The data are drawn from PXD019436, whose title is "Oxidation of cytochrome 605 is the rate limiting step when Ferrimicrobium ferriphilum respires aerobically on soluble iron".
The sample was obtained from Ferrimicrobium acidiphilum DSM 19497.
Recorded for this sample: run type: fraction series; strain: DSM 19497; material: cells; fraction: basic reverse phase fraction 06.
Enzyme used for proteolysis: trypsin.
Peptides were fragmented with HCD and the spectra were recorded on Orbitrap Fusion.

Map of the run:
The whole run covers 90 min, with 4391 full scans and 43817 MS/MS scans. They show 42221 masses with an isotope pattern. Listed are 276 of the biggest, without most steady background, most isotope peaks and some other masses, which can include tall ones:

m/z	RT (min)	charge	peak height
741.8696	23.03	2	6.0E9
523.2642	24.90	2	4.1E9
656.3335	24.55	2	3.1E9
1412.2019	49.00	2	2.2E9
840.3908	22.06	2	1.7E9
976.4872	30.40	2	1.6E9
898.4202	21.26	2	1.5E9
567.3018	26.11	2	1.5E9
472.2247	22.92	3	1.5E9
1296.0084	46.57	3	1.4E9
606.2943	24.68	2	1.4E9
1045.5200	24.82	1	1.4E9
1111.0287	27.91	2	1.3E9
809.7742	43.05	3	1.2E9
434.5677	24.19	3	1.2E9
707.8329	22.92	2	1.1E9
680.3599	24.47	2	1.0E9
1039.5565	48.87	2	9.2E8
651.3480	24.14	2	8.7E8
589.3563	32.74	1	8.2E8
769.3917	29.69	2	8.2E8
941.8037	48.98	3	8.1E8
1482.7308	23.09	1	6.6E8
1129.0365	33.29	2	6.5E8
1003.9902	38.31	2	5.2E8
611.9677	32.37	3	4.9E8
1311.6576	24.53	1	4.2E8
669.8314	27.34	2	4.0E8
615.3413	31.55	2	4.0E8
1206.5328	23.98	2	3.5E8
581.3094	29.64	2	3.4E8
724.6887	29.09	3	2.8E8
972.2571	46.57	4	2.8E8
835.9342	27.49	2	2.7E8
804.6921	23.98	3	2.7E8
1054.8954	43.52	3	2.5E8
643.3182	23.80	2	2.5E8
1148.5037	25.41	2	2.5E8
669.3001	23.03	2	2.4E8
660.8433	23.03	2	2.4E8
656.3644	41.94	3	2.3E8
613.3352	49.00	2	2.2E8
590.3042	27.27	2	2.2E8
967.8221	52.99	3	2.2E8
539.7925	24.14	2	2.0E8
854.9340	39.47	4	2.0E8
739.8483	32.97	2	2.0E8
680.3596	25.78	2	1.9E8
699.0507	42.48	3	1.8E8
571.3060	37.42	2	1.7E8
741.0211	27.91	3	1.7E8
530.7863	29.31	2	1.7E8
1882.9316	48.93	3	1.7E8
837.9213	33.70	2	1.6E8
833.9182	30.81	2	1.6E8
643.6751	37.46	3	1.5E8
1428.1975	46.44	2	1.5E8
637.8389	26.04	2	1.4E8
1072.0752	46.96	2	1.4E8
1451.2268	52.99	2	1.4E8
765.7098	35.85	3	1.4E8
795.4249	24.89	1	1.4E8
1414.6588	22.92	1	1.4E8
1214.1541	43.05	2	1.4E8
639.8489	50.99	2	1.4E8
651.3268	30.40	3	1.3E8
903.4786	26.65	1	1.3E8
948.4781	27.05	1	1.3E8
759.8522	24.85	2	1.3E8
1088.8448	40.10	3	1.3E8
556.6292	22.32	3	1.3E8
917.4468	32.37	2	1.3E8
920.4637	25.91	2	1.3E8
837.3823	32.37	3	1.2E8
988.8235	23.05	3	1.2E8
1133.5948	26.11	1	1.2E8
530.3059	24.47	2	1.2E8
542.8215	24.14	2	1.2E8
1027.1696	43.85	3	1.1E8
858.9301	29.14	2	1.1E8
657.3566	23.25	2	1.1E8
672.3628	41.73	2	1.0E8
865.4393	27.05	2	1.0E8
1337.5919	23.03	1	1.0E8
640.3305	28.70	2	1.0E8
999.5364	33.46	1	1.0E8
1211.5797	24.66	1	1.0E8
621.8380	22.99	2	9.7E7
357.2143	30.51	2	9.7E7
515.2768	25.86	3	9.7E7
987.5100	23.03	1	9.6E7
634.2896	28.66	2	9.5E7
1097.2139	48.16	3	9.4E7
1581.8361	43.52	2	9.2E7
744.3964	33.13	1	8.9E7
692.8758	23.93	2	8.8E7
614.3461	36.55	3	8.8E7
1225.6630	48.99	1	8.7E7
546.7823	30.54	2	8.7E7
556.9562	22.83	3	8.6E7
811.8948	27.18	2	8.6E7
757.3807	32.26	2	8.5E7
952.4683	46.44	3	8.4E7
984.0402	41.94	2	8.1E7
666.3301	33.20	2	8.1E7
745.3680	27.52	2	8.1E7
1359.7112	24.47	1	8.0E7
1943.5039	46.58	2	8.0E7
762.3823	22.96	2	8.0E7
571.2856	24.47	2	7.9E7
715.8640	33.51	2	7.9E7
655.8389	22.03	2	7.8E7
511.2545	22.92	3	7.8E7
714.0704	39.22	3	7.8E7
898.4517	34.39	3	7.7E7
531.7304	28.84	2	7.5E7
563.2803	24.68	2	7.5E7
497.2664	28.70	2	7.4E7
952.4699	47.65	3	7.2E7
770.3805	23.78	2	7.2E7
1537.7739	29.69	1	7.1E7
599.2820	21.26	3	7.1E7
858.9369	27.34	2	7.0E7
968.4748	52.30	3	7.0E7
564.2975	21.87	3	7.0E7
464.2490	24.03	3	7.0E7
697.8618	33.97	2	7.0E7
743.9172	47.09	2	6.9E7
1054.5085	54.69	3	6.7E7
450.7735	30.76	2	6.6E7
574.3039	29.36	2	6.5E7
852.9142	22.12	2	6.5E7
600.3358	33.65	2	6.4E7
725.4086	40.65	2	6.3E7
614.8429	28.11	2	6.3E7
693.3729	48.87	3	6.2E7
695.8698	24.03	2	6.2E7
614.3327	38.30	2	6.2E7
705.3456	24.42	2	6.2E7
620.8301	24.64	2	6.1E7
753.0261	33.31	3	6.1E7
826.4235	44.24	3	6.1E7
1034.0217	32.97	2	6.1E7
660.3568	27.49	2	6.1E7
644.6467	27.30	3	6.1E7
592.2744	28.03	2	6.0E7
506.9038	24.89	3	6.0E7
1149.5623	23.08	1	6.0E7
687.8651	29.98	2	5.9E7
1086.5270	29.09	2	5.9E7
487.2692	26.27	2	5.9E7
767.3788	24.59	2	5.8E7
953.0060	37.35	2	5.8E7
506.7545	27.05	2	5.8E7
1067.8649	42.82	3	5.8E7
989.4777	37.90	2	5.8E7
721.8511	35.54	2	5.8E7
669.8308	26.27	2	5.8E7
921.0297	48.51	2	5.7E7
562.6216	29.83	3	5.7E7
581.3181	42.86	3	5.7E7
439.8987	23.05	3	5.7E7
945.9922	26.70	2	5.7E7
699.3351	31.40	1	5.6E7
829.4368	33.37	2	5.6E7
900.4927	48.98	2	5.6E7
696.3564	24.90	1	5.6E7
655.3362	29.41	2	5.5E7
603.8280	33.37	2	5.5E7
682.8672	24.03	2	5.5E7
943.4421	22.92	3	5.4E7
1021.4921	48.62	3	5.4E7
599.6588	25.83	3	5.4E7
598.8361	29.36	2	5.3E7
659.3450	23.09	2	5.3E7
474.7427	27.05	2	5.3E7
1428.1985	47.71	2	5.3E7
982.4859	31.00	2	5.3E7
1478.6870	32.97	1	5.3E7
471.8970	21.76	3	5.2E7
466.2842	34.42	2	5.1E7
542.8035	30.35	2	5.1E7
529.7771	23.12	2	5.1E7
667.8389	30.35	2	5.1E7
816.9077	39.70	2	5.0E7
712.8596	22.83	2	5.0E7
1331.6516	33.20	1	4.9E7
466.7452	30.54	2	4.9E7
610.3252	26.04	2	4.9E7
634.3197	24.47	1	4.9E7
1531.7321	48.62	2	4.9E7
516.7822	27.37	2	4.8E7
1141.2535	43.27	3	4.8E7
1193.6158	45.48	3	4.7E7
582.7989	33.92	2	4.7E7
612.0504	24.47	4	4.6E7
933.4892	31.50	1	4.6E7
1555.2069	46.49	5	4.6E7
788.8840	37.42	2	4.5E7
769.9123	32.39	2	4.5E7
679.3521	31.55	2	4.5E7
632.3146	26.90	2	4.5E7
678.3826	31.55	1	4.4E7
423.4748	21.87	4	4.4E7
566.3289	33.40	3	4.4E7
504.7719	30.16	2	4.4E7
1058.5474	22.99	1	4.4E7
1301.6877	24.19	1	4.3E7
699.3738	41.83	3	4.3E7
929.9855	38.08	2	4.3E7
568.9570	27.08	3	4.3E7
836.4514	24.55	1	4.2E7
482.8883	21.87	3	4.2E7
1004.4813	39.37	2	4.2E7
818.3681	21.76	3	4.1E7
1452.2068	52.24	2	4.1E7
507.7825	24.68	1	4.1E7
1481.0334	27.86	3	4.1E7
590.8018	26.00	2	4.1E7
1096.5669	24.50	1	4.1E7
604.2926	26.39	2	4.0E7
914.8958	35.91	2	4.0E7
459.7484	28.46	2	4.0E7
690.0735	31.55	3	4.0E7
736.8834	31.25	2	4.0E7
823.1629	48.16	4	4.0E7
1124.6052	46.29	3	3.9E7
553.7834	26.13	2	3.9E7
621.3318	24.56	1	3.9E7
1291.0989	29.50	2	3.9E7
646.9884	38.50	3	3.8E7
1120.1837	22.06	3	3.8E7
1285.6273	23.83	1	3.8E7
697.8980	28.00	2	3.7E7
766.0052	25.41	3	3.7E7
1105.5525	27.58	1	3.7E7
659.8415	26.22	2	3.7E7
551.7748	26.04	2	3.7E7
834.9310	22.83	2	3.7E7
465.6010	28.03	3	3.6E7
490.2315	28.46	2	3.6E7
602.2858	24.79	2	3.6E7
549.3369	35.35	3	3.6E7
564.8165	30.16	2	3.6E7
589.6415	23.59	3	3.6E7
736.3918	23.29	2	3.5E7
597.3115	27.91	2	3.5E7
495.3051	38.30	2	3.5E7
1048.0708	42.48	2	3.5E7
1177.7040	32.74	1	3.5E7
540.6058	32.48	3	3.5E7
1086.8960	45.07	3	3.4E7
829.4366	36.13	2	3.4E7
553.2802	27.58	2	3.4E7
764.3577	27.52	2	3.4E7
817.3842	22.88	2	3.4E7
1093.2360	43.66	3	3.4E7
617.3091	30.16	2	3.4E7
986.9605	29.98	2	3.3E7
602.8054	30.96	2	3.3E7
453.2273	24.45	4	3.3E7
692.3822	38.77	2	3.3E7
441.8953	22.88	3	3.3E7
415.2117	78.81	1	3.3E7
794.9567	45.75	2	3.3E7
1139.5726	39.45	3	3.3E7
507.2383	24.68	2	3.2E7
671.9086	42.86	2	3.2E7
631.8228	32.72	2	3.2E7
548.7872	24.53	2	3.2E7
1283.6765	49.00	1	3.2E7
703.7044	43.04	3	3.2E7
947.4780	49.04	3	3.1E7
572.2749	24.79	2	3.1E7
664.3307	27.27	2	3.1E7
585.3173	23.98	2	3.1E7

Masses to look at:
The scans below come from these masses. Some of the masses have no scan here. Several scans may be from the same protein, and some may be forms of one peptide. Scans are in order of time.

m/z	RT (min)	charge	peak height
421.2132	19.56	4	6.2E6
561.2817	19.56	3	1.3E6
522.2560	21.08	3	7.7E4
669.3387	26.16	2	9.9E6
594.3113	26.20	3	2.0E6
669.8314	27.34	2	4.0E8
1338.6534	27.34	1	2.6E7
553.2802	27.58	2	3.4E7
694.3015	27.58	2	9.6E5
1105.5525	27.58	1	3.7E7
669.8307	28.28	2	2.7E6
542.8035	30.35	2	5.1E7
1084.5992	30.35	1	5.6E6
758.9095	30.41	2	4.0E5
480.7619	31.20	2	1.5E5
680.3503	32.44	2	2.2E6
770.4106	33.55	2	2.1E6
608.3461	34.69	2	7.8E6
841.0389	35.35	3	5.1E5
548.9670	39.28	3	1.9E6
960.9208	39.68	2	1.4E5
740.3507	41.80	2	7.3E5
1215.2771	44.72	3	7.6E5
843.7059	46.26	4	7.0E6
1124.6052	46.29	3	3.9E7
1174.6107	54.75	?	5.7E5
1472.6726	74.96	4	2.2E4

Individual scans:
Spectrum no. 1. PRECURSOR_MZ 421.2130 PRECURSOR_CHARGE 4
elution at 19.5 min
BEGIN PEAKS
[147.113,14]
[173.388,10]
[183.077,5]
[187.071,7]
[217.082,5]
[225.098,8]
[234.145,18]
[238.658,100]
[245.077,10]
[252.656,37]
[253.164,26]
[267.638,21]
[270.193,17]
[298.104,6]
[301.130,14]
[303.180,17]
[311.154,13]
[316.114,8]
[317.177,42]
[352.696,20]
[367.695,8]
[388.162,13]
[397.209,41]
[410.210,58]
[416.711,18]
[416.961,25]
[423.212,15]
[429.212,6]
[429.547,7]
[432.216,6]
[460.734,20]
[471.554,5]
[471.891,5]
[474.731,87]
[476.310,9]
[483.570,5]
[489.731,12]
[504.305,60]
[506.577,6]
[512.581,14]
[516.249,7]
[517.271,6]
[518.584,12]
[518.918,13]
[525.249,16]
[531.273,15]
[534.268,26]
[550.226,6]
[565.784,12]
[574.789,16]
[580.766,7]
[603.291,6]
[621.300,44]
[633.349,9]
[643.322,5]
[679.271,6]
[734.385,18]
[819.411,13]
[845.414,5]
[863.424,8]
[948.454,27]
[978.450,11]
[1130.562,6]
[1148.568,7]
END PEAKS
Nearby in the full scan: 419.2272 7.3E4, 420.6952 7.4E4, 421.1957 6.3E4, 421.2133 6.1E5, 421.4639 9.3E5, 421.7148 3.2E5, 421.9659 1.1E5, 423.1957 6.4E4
Potential peptides:
#1 LRPHEADELSHYSK - almost certain
Protein: Glycine--tRNA ligase (glyQS, A0A0D8FUN0)
Identified fragments: 474.73 = b8++, 504.31 = b4+, 410.21 = b7++, 621.30 = y5+, 317.18 = b5++, 397.21 = y3+, 252.66 = b4++, 948.45 = b8+, 253.16 = b2-NH3+, 534.27 = y4+, 416.96 = parent-NH3++++, 267.64 = y4++, 352.70 = b6++, 734.39 = y6+, 234.15 = y2+, 416.71 = parent-H2O++++, 270.19 = b2+, 574.79 = b10++, 525.25 = y9++, 423.21 = y7-H2O++, 531.27 = b9++, 147.11 = y1+, 301.13 = int HY, 512.58 = b13+++, 388.16 = int SHY, 819.41 = b7+, 311.15 = y5++, 565.78 = b10-H2O++, 489.73 = y8++, 978.45 = y8+, 245.08 = int DE, 633.35 = b5+, 476.31 = a4+, 316.11 = int EAD, 863.42 = y7+, 367.70 = y6++, 225.10 = int SH, 580.77 = y10-H2O++, 1148.57 = b10+, 187.07 = int AD, 429.55 = b11+++ M+1, 550.23 = int PHEAD, 1130.56 = b10-H2O+, 429.21 = b11+++, 432.22 = y7++, 298.10 = int EAD-H2O, 679.27 = int PHEADE, 603.29 = y5-H2O+, 471.89 = y12+++ M+1, 471.55 = y12+++, 483.57 = b12+++, 845.41 = y7-H2O+, 643.32 = b11++, 217.08 = int DE-CO

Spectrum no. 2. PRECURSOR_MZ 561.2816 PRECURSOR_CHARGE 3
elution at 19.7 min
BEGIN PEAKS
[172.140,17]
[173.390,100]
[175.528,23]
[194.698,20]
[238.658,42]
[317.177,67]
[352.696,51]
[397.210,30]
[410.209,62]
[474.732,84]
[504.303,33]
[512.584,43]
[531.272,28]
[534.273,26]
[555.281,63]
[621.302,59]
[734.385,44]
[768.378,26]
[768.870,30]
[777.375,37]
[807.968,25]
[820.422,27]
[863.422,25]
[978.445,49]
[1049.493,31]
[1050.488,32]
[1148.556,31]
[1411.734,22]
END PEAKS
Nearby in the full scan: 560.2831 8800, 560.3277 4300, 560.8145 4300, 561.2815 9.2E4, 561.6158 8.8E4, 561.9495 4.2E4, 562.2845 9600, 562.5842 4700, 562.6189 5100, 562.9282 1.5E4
The same neutral mass as scan 1, at another charge and at about the same time. Recurring here: that scan's b9++, b10+, y3+, y4+, y5+, y6+, y7+ and y8+.
Potential peptides:
#1 LRPHEADELSHYSK - almost certain
Protein: Glycine--tRNA ligase (glyQS, A0A0D8FUN0)
Identified fragments: 474.73 = b8++, 317.18 = b5++, 555.28 = parent-H2O+++, 410.21 = b7++, 621.30 = y5+, 352.70 = b6++, 978.45 = y8+, 734.39 = y6+, 504.30 = b4+, 1050.49 = y9+ M+1, 1049.49 = y9+, 1148.56 = b10+, 397.21 = y3+, 531.27 = b9++, 534.27 = y4+, 768.38 = b13++, 863.42 = y7+

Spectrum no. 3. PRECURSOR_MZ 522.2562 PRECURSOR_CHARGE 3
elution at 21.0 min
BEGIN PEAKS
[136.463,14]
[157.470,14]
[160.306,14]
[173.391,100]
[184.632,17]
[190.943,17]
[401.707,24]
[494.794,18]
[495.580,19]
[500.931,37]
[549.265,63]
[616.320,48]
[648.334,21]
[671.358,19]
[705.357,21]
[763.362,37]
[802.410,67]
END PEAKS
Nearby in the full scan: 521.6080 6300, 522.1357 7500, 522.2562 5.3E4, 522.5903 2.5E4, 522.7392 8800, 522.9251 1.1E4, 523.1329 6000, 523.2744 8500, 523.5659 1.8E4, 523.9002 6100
Potential peptides:
#1 RPFGTGM[Oxidation]PGVSETGR - highly likely
Protein: Chromosome partition protein Smc (smc4, A0A0D8FQF5)
Identified fragments: 802.41 = y8+, 549.27 = y5+, 616.32 = b6+, 763.36 = b7+, 401.71 = y8++, 648.33 = y6+, 705.36 = y7+

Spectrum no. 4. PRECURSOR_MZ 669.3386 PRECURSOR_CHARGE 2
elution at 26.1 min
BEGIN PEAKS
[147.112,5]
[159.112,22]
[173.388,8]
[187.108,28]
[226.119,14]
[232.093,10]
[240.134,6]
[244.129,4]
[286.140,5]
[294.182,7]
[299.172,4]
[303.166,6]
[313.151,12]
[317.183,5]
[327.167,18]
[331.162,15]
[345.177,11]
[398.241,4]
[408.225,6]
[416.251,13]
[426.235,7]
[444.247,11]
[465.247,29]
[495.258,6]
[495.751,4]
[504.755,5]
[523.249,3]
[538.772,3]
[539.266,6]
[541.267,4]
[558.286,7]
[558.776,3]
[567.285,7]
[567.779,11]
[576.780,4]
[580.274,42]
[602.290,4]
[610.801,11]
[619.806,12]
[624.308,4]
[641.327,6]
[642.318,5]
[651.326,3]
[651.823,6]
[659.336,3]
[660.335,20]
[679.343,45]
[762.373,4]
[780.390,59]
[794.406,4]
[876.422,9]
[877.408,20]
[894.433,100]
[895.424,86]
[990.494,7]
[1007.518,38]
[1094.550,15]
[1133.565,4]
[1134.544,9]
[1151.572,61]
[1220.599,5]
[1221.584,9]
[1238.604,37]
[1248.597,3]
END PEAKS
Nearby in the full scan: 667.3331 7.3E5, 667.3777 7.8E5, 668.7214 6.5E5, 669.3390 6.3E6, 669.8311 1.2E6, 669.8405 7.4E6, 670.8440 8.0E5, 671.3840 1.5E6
Potential peptides:
#1 VSGSLNTVDGNFK - almost certain
Protein: Leucine-specific-binding protein (livK, A0A0D8FQH3)
Identified fragments: 894.43 = y8+, 1151.57 = y11+, 780.39 = y7+, 679.34 = y6+, 580.27 = y5+, 1007.52 = y9+, 1238.60 = y12+, 465.25 = y4+, 187.11 = b2+, 159.11 = a2+, 877.41 = y8-NH3+, 660.34 = parent-H2O++, 1094.55 = y10+, 331.16 = b4+, 226.12 = b3-H2O+, 416.25 = a5+, 619.81 = y12++, 313.15 = b4-H2O+, 610.80 = y12-H2O++, 345.18 = int SGSL, 567.78 = y11-NH3++, 444.25 = b5+, 232.09 = int SGS, 1134.54 = y11-NH3+, 1221.58 = y12-NH3+, 876.42 = y8-H2O+, 294.18 = y2+, 567.29 = y11-H2O++, 426.24 = b5-H2O+, 558.29 = b6+, 990.49 = y9-NH3+, 641.33 = b7-H2O+, 408.23 = y3+, 495.26 = y9-H2O++, 539.27 = y10-NH3++, 303.17 = a4+, 1220.60 = y12-H2O+, 147.11 = y1+, 1133.57 = y11-H2O+, 495.75 = y9-NH3++, 541.27 = b6-NH3+, 244.13 = b3+, 762.37 = y7-H2O+, 659.34 = b7+, 538.77 = y10-H2O++

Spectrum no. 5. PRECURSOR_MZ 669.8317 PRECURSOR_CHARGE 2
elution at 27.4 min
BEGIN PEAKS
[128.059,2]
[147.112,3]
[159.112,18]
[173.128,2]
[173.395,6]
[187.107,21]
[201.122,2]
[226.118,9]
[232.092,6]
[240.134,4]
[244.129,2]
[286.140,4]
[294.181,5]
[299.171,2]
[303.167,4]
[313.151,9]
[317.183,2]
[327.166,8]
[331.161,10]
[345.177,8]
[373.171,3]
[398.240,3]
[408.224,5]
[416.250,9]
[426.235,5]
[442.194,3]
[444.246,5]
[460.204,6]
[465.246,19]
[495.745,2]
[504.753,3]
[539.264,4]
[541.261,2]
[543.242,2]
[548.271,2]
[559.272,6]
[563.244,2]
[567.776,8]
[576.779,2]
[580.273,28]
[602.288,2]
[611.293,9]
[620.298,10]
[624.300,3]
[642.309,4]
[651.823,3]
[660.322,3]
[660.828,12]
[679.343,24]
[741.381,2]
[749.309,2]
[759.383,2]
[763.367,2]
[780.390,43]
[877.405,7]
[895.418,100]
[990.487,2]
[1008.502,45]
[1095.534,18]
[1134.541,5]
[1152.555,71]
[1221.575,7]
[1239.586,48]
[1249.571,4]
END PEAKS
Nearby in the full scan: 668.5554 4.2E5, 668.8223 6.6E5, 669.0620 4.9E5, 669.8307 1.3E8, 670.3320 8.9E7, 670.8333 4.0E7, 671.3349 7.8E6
Compared with scan 4, this peptide measures about 0.99 Da heavier. The peaks in common include scan 4's b5+, y1+, y2+, y3+, y4+, y5+, y6+ and y7+. Shifted by that mass: that scan's b6+ to 559.27, b7+ to 660.32, y8+ to 895.42, y9+ to 1008.50, y10+ to 1095.53.
Potential peptides:
#1 VSGSLN[Deamidated]TVDGNFK - almost certain
Protein: Leucine-specific-binding protein (livK, A0A0D8FQH3)
Identified fragments: 895.42 = y8+, 1152.56 = y11+, 1239.59 = y12+, 1008.50 = y9+, 780.39 = y7+, 580.27 = y5+, 679.34 = y6+, 187.11 = b2+, 465.25 = y4+, 159.11 = a2+, 1095.53 = y10+, 660.83 = parent-H2O++, 620.30 = y12++, 331.16 = b4+, 226.12 = b3-H2O+, 416.25 = a5+, 313.15 = b4-H2O+, 611.29 = y12-H2O++, 567.78 = y11-H2O++, 345.18 = int SGSL, 877.41 = y8-H2O+, 1221.58 = y12-H2O+, 232.09 = int SGS, 559.27 = b6+, 444.25 = b5+, 1134.54 = y11-H2O+, 294.18 = y2+, 426.24 = b5-H2O+, 408.22 = y3+, 642.31 = b7-H2O+, 539.26 = y10-H2O++, 303.17 = a4+, 660.32 = b7+, 373.17 = int GSLN[Deamidated], 147.11 = y1+, 504.75 = y9++, 541.26 = b6-H2O+, 741.38 = b8-H2O+, 990.49 = y9-H2O+, 576.78 = y11++, 548.27 = y10++, 563.24 = y5-NH3+, 173.13 = int SL-CO, 495.75 = y9-H2O++, 201.12 = int SL, 763.37 = y7-NH3+, 244.13 = b3+, 759.38 = b8+

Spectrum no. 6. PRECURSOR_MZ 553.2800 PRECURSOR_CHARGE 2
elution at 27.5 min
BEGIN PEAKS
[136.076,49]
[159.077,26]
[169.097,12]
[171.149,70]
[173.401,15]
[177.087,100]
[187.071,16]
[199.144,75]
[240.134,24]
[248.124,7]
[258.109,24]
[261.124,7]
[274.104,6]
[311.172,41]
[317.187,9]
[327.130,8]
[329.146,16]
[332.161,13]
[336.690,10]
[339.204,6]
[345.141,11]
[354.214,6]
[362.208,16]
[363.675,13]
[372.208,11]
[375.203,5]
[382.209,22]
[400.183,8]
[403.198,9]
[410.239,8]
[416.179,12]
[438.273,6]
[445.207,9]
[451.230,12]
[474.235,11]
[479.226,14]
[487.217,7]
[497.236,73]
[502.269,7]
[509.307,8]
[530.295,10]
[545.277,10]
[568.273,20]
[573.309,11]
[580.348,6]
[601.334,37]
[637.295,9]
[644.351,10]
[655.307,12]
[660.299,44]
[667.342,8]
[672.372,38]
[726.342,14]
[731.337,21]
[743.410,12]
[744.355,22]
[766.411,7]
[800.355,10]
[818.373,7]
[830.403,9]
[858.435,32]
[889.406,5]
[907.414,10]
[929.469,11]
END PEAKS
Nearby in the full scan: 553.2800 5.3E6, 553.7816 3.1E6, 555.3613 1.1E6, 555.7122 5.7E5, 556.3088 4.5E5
Potential peptides:
#1 VVYPAAAADASA - almost certain
Protein: Leucine-specific-binding protein (livK, A0A0D8FQH3)
Identified fragments: 177.09 = y2+, 199.14 = b2+, 497.24 = int PAAAAD, 171.15 = a2+, 136.08 = Y immonium, 311.17 = int PAAA, 672.37 = b7+, 601.33 = b6+, 858.44 = b9+, 159.08 = y2-H2O+, 240.13 = int PAA, 258.11 = int AAD, 744.36 = y9+, 382.21 = int PAAAA, 187.07 = int AD, 329.15 = int AAAD, 362.21 = b3+, 726.34 = y9-H2O+, 332.16 = int YPA, 416.18 = y5-H2O+, 743.41 = b8+, 169.10 = int PA, 929.47 = b10+, 345.14 = y4-H2O+, 907.41 = y10+, 530.30 = b5+, 403.20 = int YPAA, 248.12 = y3+, 487.22 = y6-H2O+, 261.12 = int YP, 274.10 = int DAS, 889.41 = y10-H2O+

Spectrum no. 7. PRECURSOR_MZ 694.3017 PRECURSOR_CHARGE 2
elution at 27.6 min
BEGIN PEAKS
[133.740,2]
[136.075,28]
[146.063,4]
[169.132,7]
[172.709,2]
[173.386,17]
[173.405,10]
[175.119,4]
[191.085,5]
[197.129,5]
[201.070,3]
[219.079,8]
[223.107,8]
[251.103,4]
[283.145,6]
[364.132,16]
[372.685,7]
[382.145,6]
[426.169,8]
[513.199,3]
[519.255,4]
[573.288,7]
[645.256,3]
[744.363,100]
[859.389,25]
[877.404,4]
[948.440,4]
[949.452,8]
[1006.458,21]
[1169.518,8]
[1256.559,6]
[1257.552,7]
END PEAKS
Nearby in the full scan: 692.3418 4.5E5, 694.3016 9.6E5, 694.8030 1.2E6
Potential peptides:
#1 MSYFDPQTNER - almost certain
Protein: Glycine--tRNA ligase (glyQS, A0A0D8FUN0)
Identified fragments: 744.36 = y6+, 136.08 = Y immonium, 859.39 = y7+, 1006.46 = y8+, 364.13 = b3-H2O+, 223.11 = int SY-CO, 219.08 = b2+, 426.17 = int YFD, 1169.52 = y9+, 372.69 = y6++, 1257.55 = y10+ M+1, 382.15 = b3+, 1256.56 = y10+, 191.09 = a2+, 251.10 = int SY, 175.12 = y1+, 519.26 = y4+, 201.07 = b2-H2O+, 513.20 = int SYFD

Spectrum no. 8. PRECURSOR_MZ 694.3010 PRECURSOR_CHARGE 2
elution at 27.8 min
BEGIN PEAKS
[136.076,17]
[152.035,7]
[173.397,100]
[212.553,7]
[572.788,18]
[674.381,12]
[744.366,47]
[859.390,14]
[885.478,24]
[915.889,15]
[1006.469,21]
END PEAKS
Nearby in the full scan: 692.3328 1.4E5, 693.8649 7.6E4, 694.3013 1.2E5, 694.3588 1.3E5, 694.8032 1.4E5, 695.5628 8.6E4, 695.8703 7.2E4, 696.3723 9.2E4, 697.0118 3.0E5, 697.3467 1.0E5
Same precursor as scan 7 and at about the same time. Shared peaks include scan 7's y6+, y7+ and y8+.
Potential peptides:
#1 MSYFDPQTNER - highly likely
Protein: Glycine--tRNA ligase (glyQS, A0A0D8FUN0)
Identified fragments: 744.37 = y6+, 1006.47 = y8+, 136.08 = Y immonium, 859.39 = y7+

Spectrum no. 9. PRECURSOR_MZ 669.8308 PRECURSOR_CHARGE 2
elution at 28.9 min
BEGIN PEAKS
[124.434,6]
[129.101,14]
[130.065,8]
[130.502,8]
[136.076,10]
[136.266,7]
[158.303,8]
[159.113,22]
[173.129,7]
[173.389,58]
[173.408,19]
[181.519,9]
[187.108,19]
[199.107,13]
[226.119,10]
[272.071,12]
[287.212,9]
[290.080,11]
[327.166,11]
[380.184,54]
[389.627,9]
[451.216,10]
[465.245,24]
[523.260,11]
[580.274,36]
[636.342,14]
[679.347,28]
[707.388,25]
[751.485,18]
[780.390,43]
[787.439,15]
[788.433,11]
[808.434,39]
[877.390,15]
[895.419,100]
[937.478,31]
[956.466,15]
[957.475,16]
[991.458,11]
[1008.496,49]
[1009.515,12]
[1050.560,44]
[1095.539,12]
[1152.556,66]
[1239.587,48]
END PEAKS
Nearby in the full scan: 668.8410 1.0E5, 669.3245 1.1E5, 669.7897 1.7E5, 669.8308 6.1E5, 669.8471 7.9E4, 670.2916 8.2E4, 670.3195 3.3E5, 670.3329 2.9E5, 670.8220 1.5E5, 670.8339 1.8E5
Same precursor as scan 5. Recurring here: scan 5's y5+, y6+, y7+, y8+, y9+, y10+, y11+ and y12+.
Potential peptides:
#1 VSGSLN[Deamidated]TVDGNFK - almost certain
Protein: Leucine-specific-binding protein (livK, A0A0D8FQH3)
Identified fragments: 895.42 = y8+, 1152.56 = y11+, 1008.50 = y9+, 1239.59 = y12+, 780.39 = y7+, 580.27 = y5+, 679.35 = y6+, 465.25 = y4+, 159.11 = a2+, 187.11 = b2+, 129.10 = y1-H2O+, 1095.54 = y10+, 226.12 = b3-H2O+

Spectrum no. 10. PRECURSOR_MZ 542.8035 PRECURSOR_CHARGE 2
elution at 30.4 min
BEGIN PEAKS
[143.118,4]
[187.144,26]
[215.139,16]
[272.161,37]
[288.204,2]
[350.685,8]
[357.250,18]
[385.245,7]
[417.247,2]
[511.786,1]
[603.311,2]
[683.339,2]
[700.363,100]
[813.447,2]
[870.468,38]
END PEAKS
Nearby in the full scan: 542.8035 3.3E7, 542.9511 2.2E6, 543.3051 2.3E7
Potential peptides:
#1 TLGIPADELR - almost certain
Protein: Glycine--tRNA ligase (glyQS, A0A0D8FUN0)
Identified fragments: 700.36 = y6+, 870.47 = y8+, 272.16 = b3+, 187.14 = a2+, 357.25 = a4+, 215.14 = b2+, 350.69 = y6++, 385.25 = b4+, 417.25 = y3+, 288.20 = y2+, 813.45 = y7+, 603.31 = y5+, 683.34 = y6-NH3+

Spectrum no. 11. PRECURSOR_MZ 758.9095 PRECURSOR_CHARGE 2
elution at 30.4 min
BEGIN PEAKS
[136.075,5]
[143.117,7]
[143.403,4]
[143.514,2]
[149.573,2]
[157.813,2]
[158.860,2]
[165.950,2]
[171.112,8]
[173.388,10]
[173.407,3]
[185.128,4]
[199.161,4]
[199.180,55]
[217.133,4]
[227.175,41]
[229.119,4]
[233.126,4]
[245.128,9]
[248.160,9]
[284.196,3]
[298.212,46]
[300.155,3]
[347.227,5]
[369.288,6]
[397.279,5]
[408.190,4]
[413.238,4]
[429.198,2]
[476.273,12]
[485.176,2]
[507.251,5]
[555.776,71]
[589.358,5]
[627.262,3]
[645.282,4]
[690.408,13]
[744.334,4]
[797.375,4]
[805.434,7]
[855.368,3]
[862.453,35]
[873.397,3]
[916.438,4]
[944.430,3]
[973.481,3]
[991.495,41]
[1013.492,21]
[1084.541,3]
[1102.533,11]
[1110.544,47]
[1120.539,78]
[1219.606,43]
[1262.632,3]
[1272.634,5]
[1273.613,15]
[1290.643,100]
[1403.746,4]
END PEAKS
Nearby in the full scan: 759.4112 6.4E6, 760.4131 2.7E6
Potential peptides:
#1 IIAVEEGDTIEVTK - almost certain
Protein: Hydroxyacylglutathione hydrolase (gloB1, A0A0D8FVL8)
Identified fragments: 1290.64 = y12+, 1120.54 = y10+, 199.18 = a2+, 298.21 = b3+, 1219.61 = y11+, 991.50 = y9+, 227.18 = b2+, 862.45 = y8+, 1273.61 = y12-NH3+, 690.41 = y6+, 476.27 = y4+, 1102.53 = y10-H2O+, 248.16 = y2+, 171.11 = int AV, 805.43 = y7+, 143.12 = int AV-CO, 369.29 = a4+, 347.23 = y3+, 397.28 = b4+, 589.36 = y5+, 1272.63 = y12-H2O+, 413.24 = int IAVE, 229.12 = int VE, 185.13 = int IA, 1403.75 = y13+, 973.48 = y9-H2O+, 284.20 = int IAV, 300.16 = int AVE, 429.20 = int AVEE
Likely co-fragmented peptide: FPYPPSEVEEAPR (2+), giving 245.13 = b2+, 408.19 = b3+, 916.44 = y8+, 1013.49 = y9+, 1110.54 = y10+

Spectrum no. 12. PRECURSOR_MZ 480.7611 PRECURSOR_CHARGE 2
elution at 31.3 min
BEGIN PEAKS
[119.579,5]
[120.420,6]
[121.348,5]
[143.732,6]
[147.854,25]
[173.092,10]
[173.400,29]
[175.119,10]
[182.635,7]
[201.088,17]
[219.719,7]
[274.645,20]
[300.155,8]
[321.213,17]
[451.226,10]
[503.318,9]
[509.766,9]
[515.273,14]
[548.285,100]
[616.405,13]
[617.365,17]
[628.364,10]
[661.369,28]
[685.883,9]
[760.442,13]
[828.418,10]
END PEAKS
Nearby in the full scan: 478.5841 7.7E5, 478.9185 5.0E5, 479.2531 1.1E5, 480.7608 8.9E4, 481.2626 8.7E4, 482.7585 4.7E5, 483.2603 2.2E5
Potential peptides:
#1 EAVLPFQ[Deamidated]R - highly likely
Protein: Carbamoyl phosphate synthase large chain (carB, A0A0D8FSU5)
Identified fragments: 548.29 = y4+, 661.37 = y5+, 274.65 = y4++, 201.09 = b2+, 760.44 = y6+, 451.23 = y3+, 175.12 = y1+, 173.09 = a2+, 300.16 = b3+

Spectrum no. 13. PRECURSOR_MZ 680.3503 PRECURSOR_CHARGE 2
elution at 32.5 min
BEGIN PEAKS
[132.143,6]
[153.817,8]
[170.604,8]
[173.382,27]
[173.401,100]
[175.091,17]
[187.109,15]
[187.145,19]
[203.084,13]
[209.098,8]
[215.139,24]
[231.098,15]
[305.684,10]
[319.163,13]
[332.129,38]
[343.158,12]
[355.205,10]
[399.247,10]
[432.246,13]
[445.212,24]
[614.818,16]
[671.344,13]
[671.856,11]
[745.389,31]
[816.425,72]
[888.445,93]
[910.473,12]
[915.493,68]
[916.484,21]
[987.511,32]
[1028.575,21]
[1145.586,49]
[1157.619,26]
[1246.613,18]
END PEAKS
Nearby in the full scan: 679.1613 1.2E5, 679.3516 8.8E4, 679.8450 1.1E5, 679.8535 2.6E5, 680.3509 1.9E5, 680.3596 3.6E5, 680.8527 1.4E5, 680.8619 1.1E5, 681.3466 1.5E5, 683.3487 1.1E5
Potential peptides:
#1 AMEIVANEVDLR - highly likely
Protein: Carbamoyl phosphate synthase large chain (carB, A0A0D8FSU5)
Identified fragments: 816.43 = y7+, 915.49 = y8+, 332.13 = b3+, 745.39 = y6+, 1157.62 = y10+, 445.21 = b4+, 1028.58 = y9+, 175.09 = a2+, 671.34 = parent-H2O++, 203.08 = b2+

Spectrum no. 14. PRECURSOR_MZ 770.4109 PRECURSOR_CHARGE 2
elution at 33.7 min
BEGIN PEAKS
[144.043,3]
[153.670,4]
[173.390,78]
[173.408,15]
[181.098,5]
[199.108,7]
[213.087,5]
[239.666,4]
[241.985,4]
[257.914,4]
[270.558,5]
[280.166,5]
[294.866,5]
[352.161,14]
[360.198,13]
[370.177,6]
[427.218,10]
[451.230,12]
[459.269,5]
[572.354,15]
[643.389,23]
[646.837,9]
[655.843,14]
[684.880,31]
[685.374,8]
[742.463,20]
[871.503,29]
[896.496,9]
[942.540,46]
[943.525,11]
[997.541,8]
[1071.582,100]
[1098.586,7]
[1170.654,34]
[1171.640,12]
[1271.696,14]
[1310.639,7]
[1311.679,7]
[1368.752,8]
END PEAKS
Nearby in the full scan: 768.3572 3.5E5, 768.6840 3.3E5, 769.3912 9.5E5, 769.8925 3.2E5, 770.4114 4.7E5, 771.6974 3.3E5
Potential peptides:
#1 GNPTVEAEVALVGGAR - almost certain
Protein: Enolase (eno, A0A0D8FVC8)
Identified fragments: 1071.58 = y11+, 942.54 = y10+, 1170.65 = y12+, 684.88 = y14++, 871.50 = y9+, 643.39 = y7+, 742.46 = y8+, 572.35 = y6+, 1271.70 = y13+, 352.16 = b4-H2O+, 360.20 = y4+, 451.23 = b5-H2O+, 427.22 = int PTVE, 1368.75 = y14+, 199.11 = int PT, 370.18 = b4+, 459.27 = y5+, 181.10 = int PT-H2O

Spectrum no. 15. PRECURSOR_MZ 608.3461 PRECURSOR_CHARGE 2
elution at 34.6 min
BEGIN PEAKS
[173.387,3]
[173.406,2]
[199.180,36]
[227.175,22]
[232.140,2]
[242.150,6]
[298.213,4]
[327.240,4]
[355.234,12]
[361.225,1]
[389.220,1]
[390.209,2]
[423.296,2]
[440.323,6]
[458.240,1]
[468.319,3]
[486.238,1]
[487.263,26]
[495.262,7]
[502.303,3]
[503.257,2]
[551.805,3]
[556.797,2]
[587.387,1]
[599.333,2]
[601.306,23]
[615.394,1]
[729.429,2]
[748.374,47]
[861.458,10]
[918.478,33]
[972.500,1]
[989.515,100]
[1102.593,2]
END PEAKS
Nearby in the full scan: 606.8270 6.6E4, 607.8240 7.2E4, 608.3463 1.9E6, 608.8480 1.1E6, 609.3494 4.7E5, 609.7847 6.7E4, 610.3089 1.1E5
Potential peptides:
#1 LIAGLFNPSAGR - almost certain
Protein: Lipoprotein-releasing system ATP-binding protein LolD (lolD, A0A0D8FTW8)
Identified fragments: 989.52 = y10+, 748.37 = y7+, 199.18 = a2+, 918.48 = y9+, 487.26 = y5+, 601.31 = y6+, 227.18 = b2+, 355.23 = b4+, 861.46 = y8+, 495.26 = y10++, 242.15 = int IAG, 440.32 = a5+, 327.24 = a4+, 298.21 = b3+, 468.32 = b5+, 551.81 = y11++, 1102.59 = y11+, 390.21 = y4+, 232.14 = y2+, 729.43 = b7+, 389.22 = int AGLF

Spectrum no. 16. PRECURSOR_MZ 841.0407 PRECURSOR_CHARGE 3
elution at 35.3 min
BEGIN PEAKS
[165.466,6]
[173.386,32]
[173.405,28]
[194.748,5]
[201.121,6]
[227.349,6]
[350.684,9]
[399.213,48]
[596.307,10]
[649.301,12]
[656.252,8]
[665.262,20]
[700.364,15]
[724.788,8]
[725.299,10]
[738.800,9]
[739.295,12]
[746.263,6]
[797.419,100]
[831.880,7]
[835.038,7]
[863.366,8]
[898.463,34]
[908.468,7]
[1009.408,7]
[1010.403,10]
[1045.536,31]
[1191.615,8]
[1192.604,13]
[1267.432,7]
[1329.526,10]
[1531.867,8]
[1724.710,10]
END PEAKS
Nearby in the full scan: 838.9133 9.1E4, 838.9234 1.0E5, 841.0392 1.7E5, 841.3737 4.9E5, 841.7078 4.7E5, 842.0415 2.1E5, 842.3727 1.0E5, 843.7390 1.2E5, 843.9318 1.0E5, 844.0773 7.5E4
Potential peptides:
#1 TREFDQM[Oxidation]EM[Oxidation]EFFTPPELADR - highly likely
Protein: Glycine--tRNA ligase (glyQS, A0A0D8FUN0)
Identified fragments: 797.42 = y7+, 399.21 = y7++, 898.46 = y8+, 1045.54 = y9+, 665.26 = b10++, 700.36 = y6+, 1192.60 = y10+, 649.30 = b5+, 739.30 = b11++ M+1, 1724.71 = b13+, 1329.53 = b10+, 350.68 = y6++, 738.80 = b11++, 656.25 = b10-H2O++, 835.04 = parent-H2O+++

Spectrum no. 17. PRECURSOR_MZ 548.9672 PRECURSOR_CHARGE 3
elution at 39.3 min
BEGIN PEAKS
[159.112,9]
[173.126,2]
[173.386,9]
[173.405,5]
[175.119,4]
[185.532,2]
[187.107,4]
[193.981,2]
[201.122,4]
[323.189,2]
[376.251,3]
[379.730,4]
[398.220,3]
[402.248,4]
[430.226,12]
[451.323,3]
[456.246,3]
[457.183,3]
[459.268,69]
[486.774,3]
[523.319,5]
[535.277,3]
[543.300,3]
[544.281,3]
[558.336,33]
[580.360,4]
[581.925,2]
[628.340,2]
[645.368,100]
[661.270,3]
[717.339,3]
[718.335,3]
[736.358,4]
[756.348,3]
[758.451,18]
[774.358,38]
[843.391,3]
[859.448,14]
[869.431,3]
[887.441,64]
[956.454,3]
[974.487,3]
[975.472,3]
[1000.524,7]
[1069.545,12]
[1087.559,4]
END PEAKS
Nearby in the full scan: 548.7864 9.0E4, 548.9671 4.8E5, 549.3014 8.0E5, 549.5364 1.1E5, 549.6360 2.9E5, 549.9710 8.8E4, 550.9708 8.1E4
Potential peptides:
#1 LFHDGFGLLSVGNLR - almost certain
Protein: Beta-xylosidase (xynB, A0A0D8FQZ2)
Identified fragments: 645.37 = y6+, 459.27 = y4+, 887.44 = b8+, 774.36 = b7+, 558.34 = y5+, 758.45 = y7+, 859.45 = a8+, 1069.55 = b10-H2O+, 159.11 = int SV-CO, 1000.52 = b9+, 187.11 = int SV, 1087.56 = b10+, 175.12 = y1+, 379.73 = y7++, 402.25 = y3+, 201.12 = int LS, 717.34 = b6+, 756.35 = b7-H2O+, 869.43 = b8-H2O+, 535.28 = b10-H2O++, 398.22 = b3+, 457.18 = int FHDG, 544.28 = b10++, 628.34 = y6-NH3+, 323.19 = y6++

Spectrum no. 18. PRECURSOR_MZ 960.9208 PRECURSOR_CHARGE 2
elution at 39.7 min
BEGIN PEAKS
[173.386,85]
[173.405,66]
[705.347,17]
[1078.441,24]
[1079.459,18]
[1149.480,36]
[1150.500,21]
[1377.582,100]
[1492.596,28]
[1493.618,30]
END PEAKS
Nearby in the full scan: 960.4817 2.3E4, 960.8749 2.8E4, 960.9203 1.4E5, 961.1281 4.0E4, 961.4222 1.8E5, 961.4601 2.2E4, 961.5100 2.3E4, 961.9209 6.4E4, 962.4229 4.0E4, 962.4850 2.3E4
Potential peptides:
#1 VSIEDPMAEEDWEGWK - highly likely
Protein: Enolase (eno, A0A0D8FVC8)
Identified fragments: 1377.58 = y11+, 1149.48 = y9+, 1492.60 = y12+, 1078.44 = y8+

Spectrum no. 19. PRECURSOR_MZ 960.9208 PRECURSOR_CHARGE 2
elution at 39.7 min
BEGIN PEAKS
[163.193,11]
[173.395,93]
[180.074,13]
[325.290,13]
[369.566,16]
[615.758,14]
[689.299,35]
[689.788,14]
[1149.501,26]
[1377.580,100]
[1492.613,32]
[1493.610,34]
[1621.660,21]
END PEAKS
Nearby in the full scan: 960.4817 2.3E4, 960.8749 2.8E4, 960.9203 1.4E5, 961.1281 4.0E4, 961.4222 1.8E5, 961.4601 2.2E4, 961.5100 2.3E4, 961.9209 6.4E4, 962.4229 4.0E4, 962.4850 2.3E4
Same precursor as scan 18 and at about the same time. Recurring here: that scan's y9+, y11+ and y12+.
Potential peptides:
#1 VSIEDPMAEEDWEGWK - highly likely
Protein: Enolase (eno, A0A0D8FVC8)
Identified fragments: 1377.58 = y11+, 689.30 = y11++, 1493.61 = y12+ M+1, 1492.61 = y12+, 1149.50 = y9+, 1621.66 = y13+

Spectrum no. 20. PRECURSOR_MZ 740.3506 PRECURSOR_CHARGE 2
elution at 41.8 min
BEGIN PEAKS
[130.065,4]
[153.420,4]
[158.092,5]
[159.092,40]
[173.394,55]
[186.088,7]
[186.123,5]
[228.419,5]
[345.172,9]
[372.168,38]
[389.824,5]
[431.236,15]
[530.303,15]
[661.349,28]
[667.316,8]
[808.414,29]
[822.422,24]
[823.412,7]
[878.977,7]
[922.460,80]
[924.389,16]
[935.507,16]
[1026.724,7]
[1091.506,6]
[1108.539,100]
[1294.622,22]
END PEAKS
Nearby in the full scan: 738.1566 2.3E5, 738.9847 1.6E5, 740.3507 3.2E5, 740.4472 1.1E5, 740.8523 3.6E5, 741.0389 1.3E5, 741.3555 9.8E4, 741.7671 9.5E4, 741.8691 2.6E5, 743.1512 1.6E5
Potential peptides:
#1 NAWWNFMVQQR - almost certain
Protein: Glycine--tRNA ligase (glyQS, A0A0D8FUN0)
Identified fragments: 1108.54 = y8+, 922.46 = y7+, 159.09 = W immonium, 372.17 = b3+, 808.41 = y6+, 661.35 = y5+, 1294.62 = y9+, 431.24 = y3+, 530.30 = y4+, 186.09 = b2+, 1091.51 = y8-NH3+, 158.09 = a2+

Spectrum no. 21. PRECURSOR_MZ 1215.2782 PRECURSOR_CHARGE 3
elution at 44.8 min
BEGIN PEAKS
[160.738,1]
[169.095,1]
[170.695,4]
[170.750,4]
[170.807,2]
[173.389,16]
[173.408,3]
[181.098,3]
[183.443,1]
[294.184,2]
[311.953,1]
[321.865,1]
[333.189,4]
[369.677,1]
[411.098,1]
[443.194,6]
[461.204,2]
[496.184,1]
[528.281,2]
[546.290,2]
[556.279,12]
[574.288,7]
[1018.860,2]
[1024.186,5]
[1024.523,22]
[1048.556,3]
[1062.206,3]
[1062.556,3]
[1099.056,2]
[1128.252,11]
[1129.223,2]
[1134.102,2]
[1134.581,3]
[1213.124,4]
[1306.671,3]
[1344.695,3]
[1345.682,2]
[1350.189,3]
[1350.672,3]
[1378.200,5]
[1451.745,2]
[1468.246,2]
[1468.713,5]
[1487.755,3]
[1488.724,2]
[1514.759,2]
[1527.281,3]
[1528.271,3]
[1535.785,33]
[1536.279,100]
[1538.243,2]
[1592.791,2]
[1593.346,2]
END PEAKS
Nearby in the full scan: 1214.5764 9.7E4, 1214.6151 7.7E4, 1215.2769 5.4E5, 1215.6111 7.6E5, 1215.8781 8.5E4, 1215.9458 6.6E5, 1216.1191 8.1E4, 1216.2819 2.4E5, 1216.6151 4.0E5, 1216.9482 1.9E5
Potential peptides:
#1 FDPTIPAFGSWSAATGFQGAVLTGTTRPVYVDGTR - about even
Protein: Leucine-binding protein domain-containing protein (FEAC_01550, A0A0D8FY18), if the peptide is right
Identified fragments: 1536.28 = y30++ M+1, 1535.79 = y30++, 556.28 = b5-H2O+, 574.29 = b5+, 443.19 = b4-H2O+, 1378.20 = y27++, 333.19 = y3+, 1213.12 = y24++, 1527.28 = y30-NH3++, 1062.56 = y9+, 461.20 = b4+, 1451.75 = y28++, 546.29 = a5+, 1134.10 = y22++

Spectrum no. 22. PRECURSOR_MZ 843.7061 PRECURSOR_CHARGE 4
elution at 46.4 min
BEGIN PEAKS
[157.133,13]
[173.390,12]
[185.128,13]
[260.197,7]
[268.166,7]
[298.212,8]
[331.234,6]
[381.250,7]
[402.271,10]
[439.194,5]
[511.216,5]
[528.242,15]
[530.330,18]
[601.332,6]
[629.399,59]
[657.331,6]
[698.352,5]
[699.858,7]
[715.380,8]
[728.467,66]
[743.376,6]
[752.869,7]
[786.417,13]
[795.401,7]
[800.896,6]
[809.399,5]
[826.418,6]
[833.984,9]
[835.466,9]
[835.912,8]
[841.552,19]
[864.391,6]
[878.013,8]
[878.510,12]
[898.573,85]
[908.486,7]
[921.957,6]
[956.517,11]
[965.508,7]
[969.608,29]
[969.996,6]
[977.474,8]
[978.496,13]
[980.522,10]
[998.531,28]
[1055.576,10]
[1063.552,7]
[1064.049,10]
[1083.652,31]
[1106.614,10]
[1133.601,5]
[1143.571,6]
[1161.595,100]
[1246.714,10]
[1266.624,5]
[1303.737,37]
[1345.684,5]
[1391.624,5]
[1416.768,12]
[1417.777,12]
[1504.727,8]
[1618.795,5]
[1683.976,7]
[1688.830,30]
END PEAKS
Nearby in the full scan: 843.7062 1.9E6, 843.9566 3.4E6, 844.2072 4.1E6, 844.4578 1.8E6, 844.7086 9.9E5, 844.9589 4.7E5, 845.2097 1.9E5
Potential peptides:
#1 ALLADIHTYYPSASNAPGLLGYNAGLVVQAALK - almost certain
Protein: Leucine-specific-binding protein (livK, A0A0D8FQH3)
Identified fragments: 1161.60 = b10+, 898.57 = y9+, 728.47 = y7+, 629.40 = y6+, 1303.74 = y13+, 1083.65 = y11+, 1688.83 = b16+, 969.61 = y10+, 998.53 = b9+, 841.55 = y8+, 530.33 = y5+, 528.24 = int PSASNA, 185.13 = b2+, 157.13 = a2+, 978.50 = b19++, 878.51 = y18++ M+1, 980.52 = b9-H2O+, 402.27 = y4+, 1064.05 = b21++ M+1, 1246.71 = y12+, 833.98 = y17-NH3++, 835.47 = b8+, 835.91 = b16-H2O++, 878.01 = y18++, 298.21 = b3+, 260.20 = y2+, 699.86 = b13-H2O++, 381.25 = int PGLL, 1063.55 = b21++, 268.17 = int PGL, 1683.98 = y17+, 921.96 = b18++, 331.23 = y3+, 601.33 = int PGLLGY, 743.38 = b14-H2O++, 511.22 = int YYPS, 809.40 = b15++, 1133.60 = a10+, 1345.68 = b12+

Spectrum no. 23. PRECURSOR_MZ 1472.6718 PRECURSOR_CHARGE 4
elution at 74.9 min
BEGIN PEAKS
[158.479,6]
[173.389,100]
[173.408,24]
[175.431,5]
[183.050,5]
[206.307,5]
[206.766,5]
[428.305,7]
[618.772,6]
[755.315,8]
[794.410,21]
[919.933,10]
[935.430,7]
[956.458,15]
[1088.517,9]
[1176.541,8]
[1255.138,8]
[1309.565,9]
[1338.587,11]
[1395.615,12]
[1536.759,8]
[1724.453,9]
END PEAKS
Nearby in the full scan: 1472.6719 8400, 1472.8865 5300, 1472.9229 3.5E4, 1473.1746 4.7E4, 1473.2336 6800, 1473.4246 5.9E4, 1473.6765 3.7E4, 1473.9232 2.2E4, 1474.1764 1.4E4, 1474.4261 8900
Potential peptides: none found

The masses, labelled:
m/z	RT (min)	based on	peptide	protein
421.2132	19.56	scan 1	LRPHEADELSHYSK	glyQS
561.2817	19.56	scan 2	LRPHEADELSHYSK	glyQS
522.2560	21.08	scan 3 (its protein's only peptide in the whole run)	RPFGTGM[Oxidation]PGVSETGR	smc4 (rests on one peptide)
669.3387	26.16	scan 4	VSGSLNTVDGNFK	livK
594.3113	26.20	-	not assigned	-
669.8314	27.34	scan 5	VSGSLN[Deamidated]TVDGNFK	livK
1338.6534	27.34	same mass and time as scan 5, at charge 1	VSGSLN[Deamidated]TVDGNFK	livK
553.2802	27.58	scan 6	VVYPAAAADASA	livK
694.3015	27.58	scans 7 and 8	MSYFDPQTNER	glyQS
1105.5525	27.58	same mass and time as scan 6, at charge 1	VVYPAAAADASA	livK
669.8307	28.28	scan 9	VSGSLN[Deamidated]TVDGNFK	livK
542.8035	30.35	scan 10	TLGIPADELR	glyQS
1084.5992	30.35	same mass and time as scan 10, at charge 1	TLGIPADELR	glyQS
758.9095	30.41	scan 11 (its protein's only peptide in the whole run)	IIAVEEGDTIEVTK	gloB1 (rests on one peptide)
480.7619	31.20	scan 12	EAVLPFQ[Deamidated]R	carB
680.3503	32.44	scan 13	AMEIVANEVDLR	carB
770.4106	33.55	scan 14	GNPTVEAEVALVGGAR	eno
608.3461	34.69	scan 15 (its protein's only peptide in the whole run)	LIAGLFNPSAGR	lolD (rests on one peptide)
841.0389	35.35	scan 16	TREFDQM[Oxidation]EM[Oxidation]EFFTPPELADR	glyQS
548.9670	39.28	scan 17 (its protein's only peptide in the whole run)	LFHDGFGLLSVGNLR	xynB (rests on one peptide)
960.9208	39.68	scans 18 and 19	VSIEDPMAEEDWEGWK	eno
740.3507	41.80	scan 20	NAWWNFMVQQR	glyQS
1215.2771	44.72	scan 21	FDPTIPAFGSWSAATGFQGAVLTGTTRPVYVDGTR (uncertain)	Leucine-binding protein domain-containing protein (A0A0D8FY18), if the peptide is right
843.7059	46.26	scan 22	ALLADIHTYYPSASNAPGLLGYNAGLVVQAALK	livK
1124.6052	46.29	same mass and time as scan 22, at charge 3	ALLADIHTYYPSASNAPGLLGYNAGLVVQAALK	livK
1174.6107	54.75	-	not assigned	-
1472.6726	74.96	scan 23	not assigned	-

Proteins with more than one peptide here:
- Scans 1, 2, 7, 8, 10, 16 and 20: 5 peptides of Glycine--tRNA ligase (glyQS, A0A0D8FUN0). These scans cover residues 49-59, 189-208, 223-246 and 284-294 of its 444 residues.
- Scans 4, 5, 6, 9 and 22: 3 peptides of Leucine-specific-binding protein (livK, A0A0D8FQH3). These scans cover residues 316-348, 365-377 and 405-416 of its 421 residues.
- Scans 12 and 13: 2 peptides of Carbamoyl phosphate synthase large chain (carB, A0A0D8FSU5). These scans cover residues 730-741 and 908-915 of its 1100 residues.
- Scans 14, 18 and 19: 2 peptides of Enolase (eno, A0A0D8FVC8). These scans cover residues 21-36 and 285-300 of its 428 residues.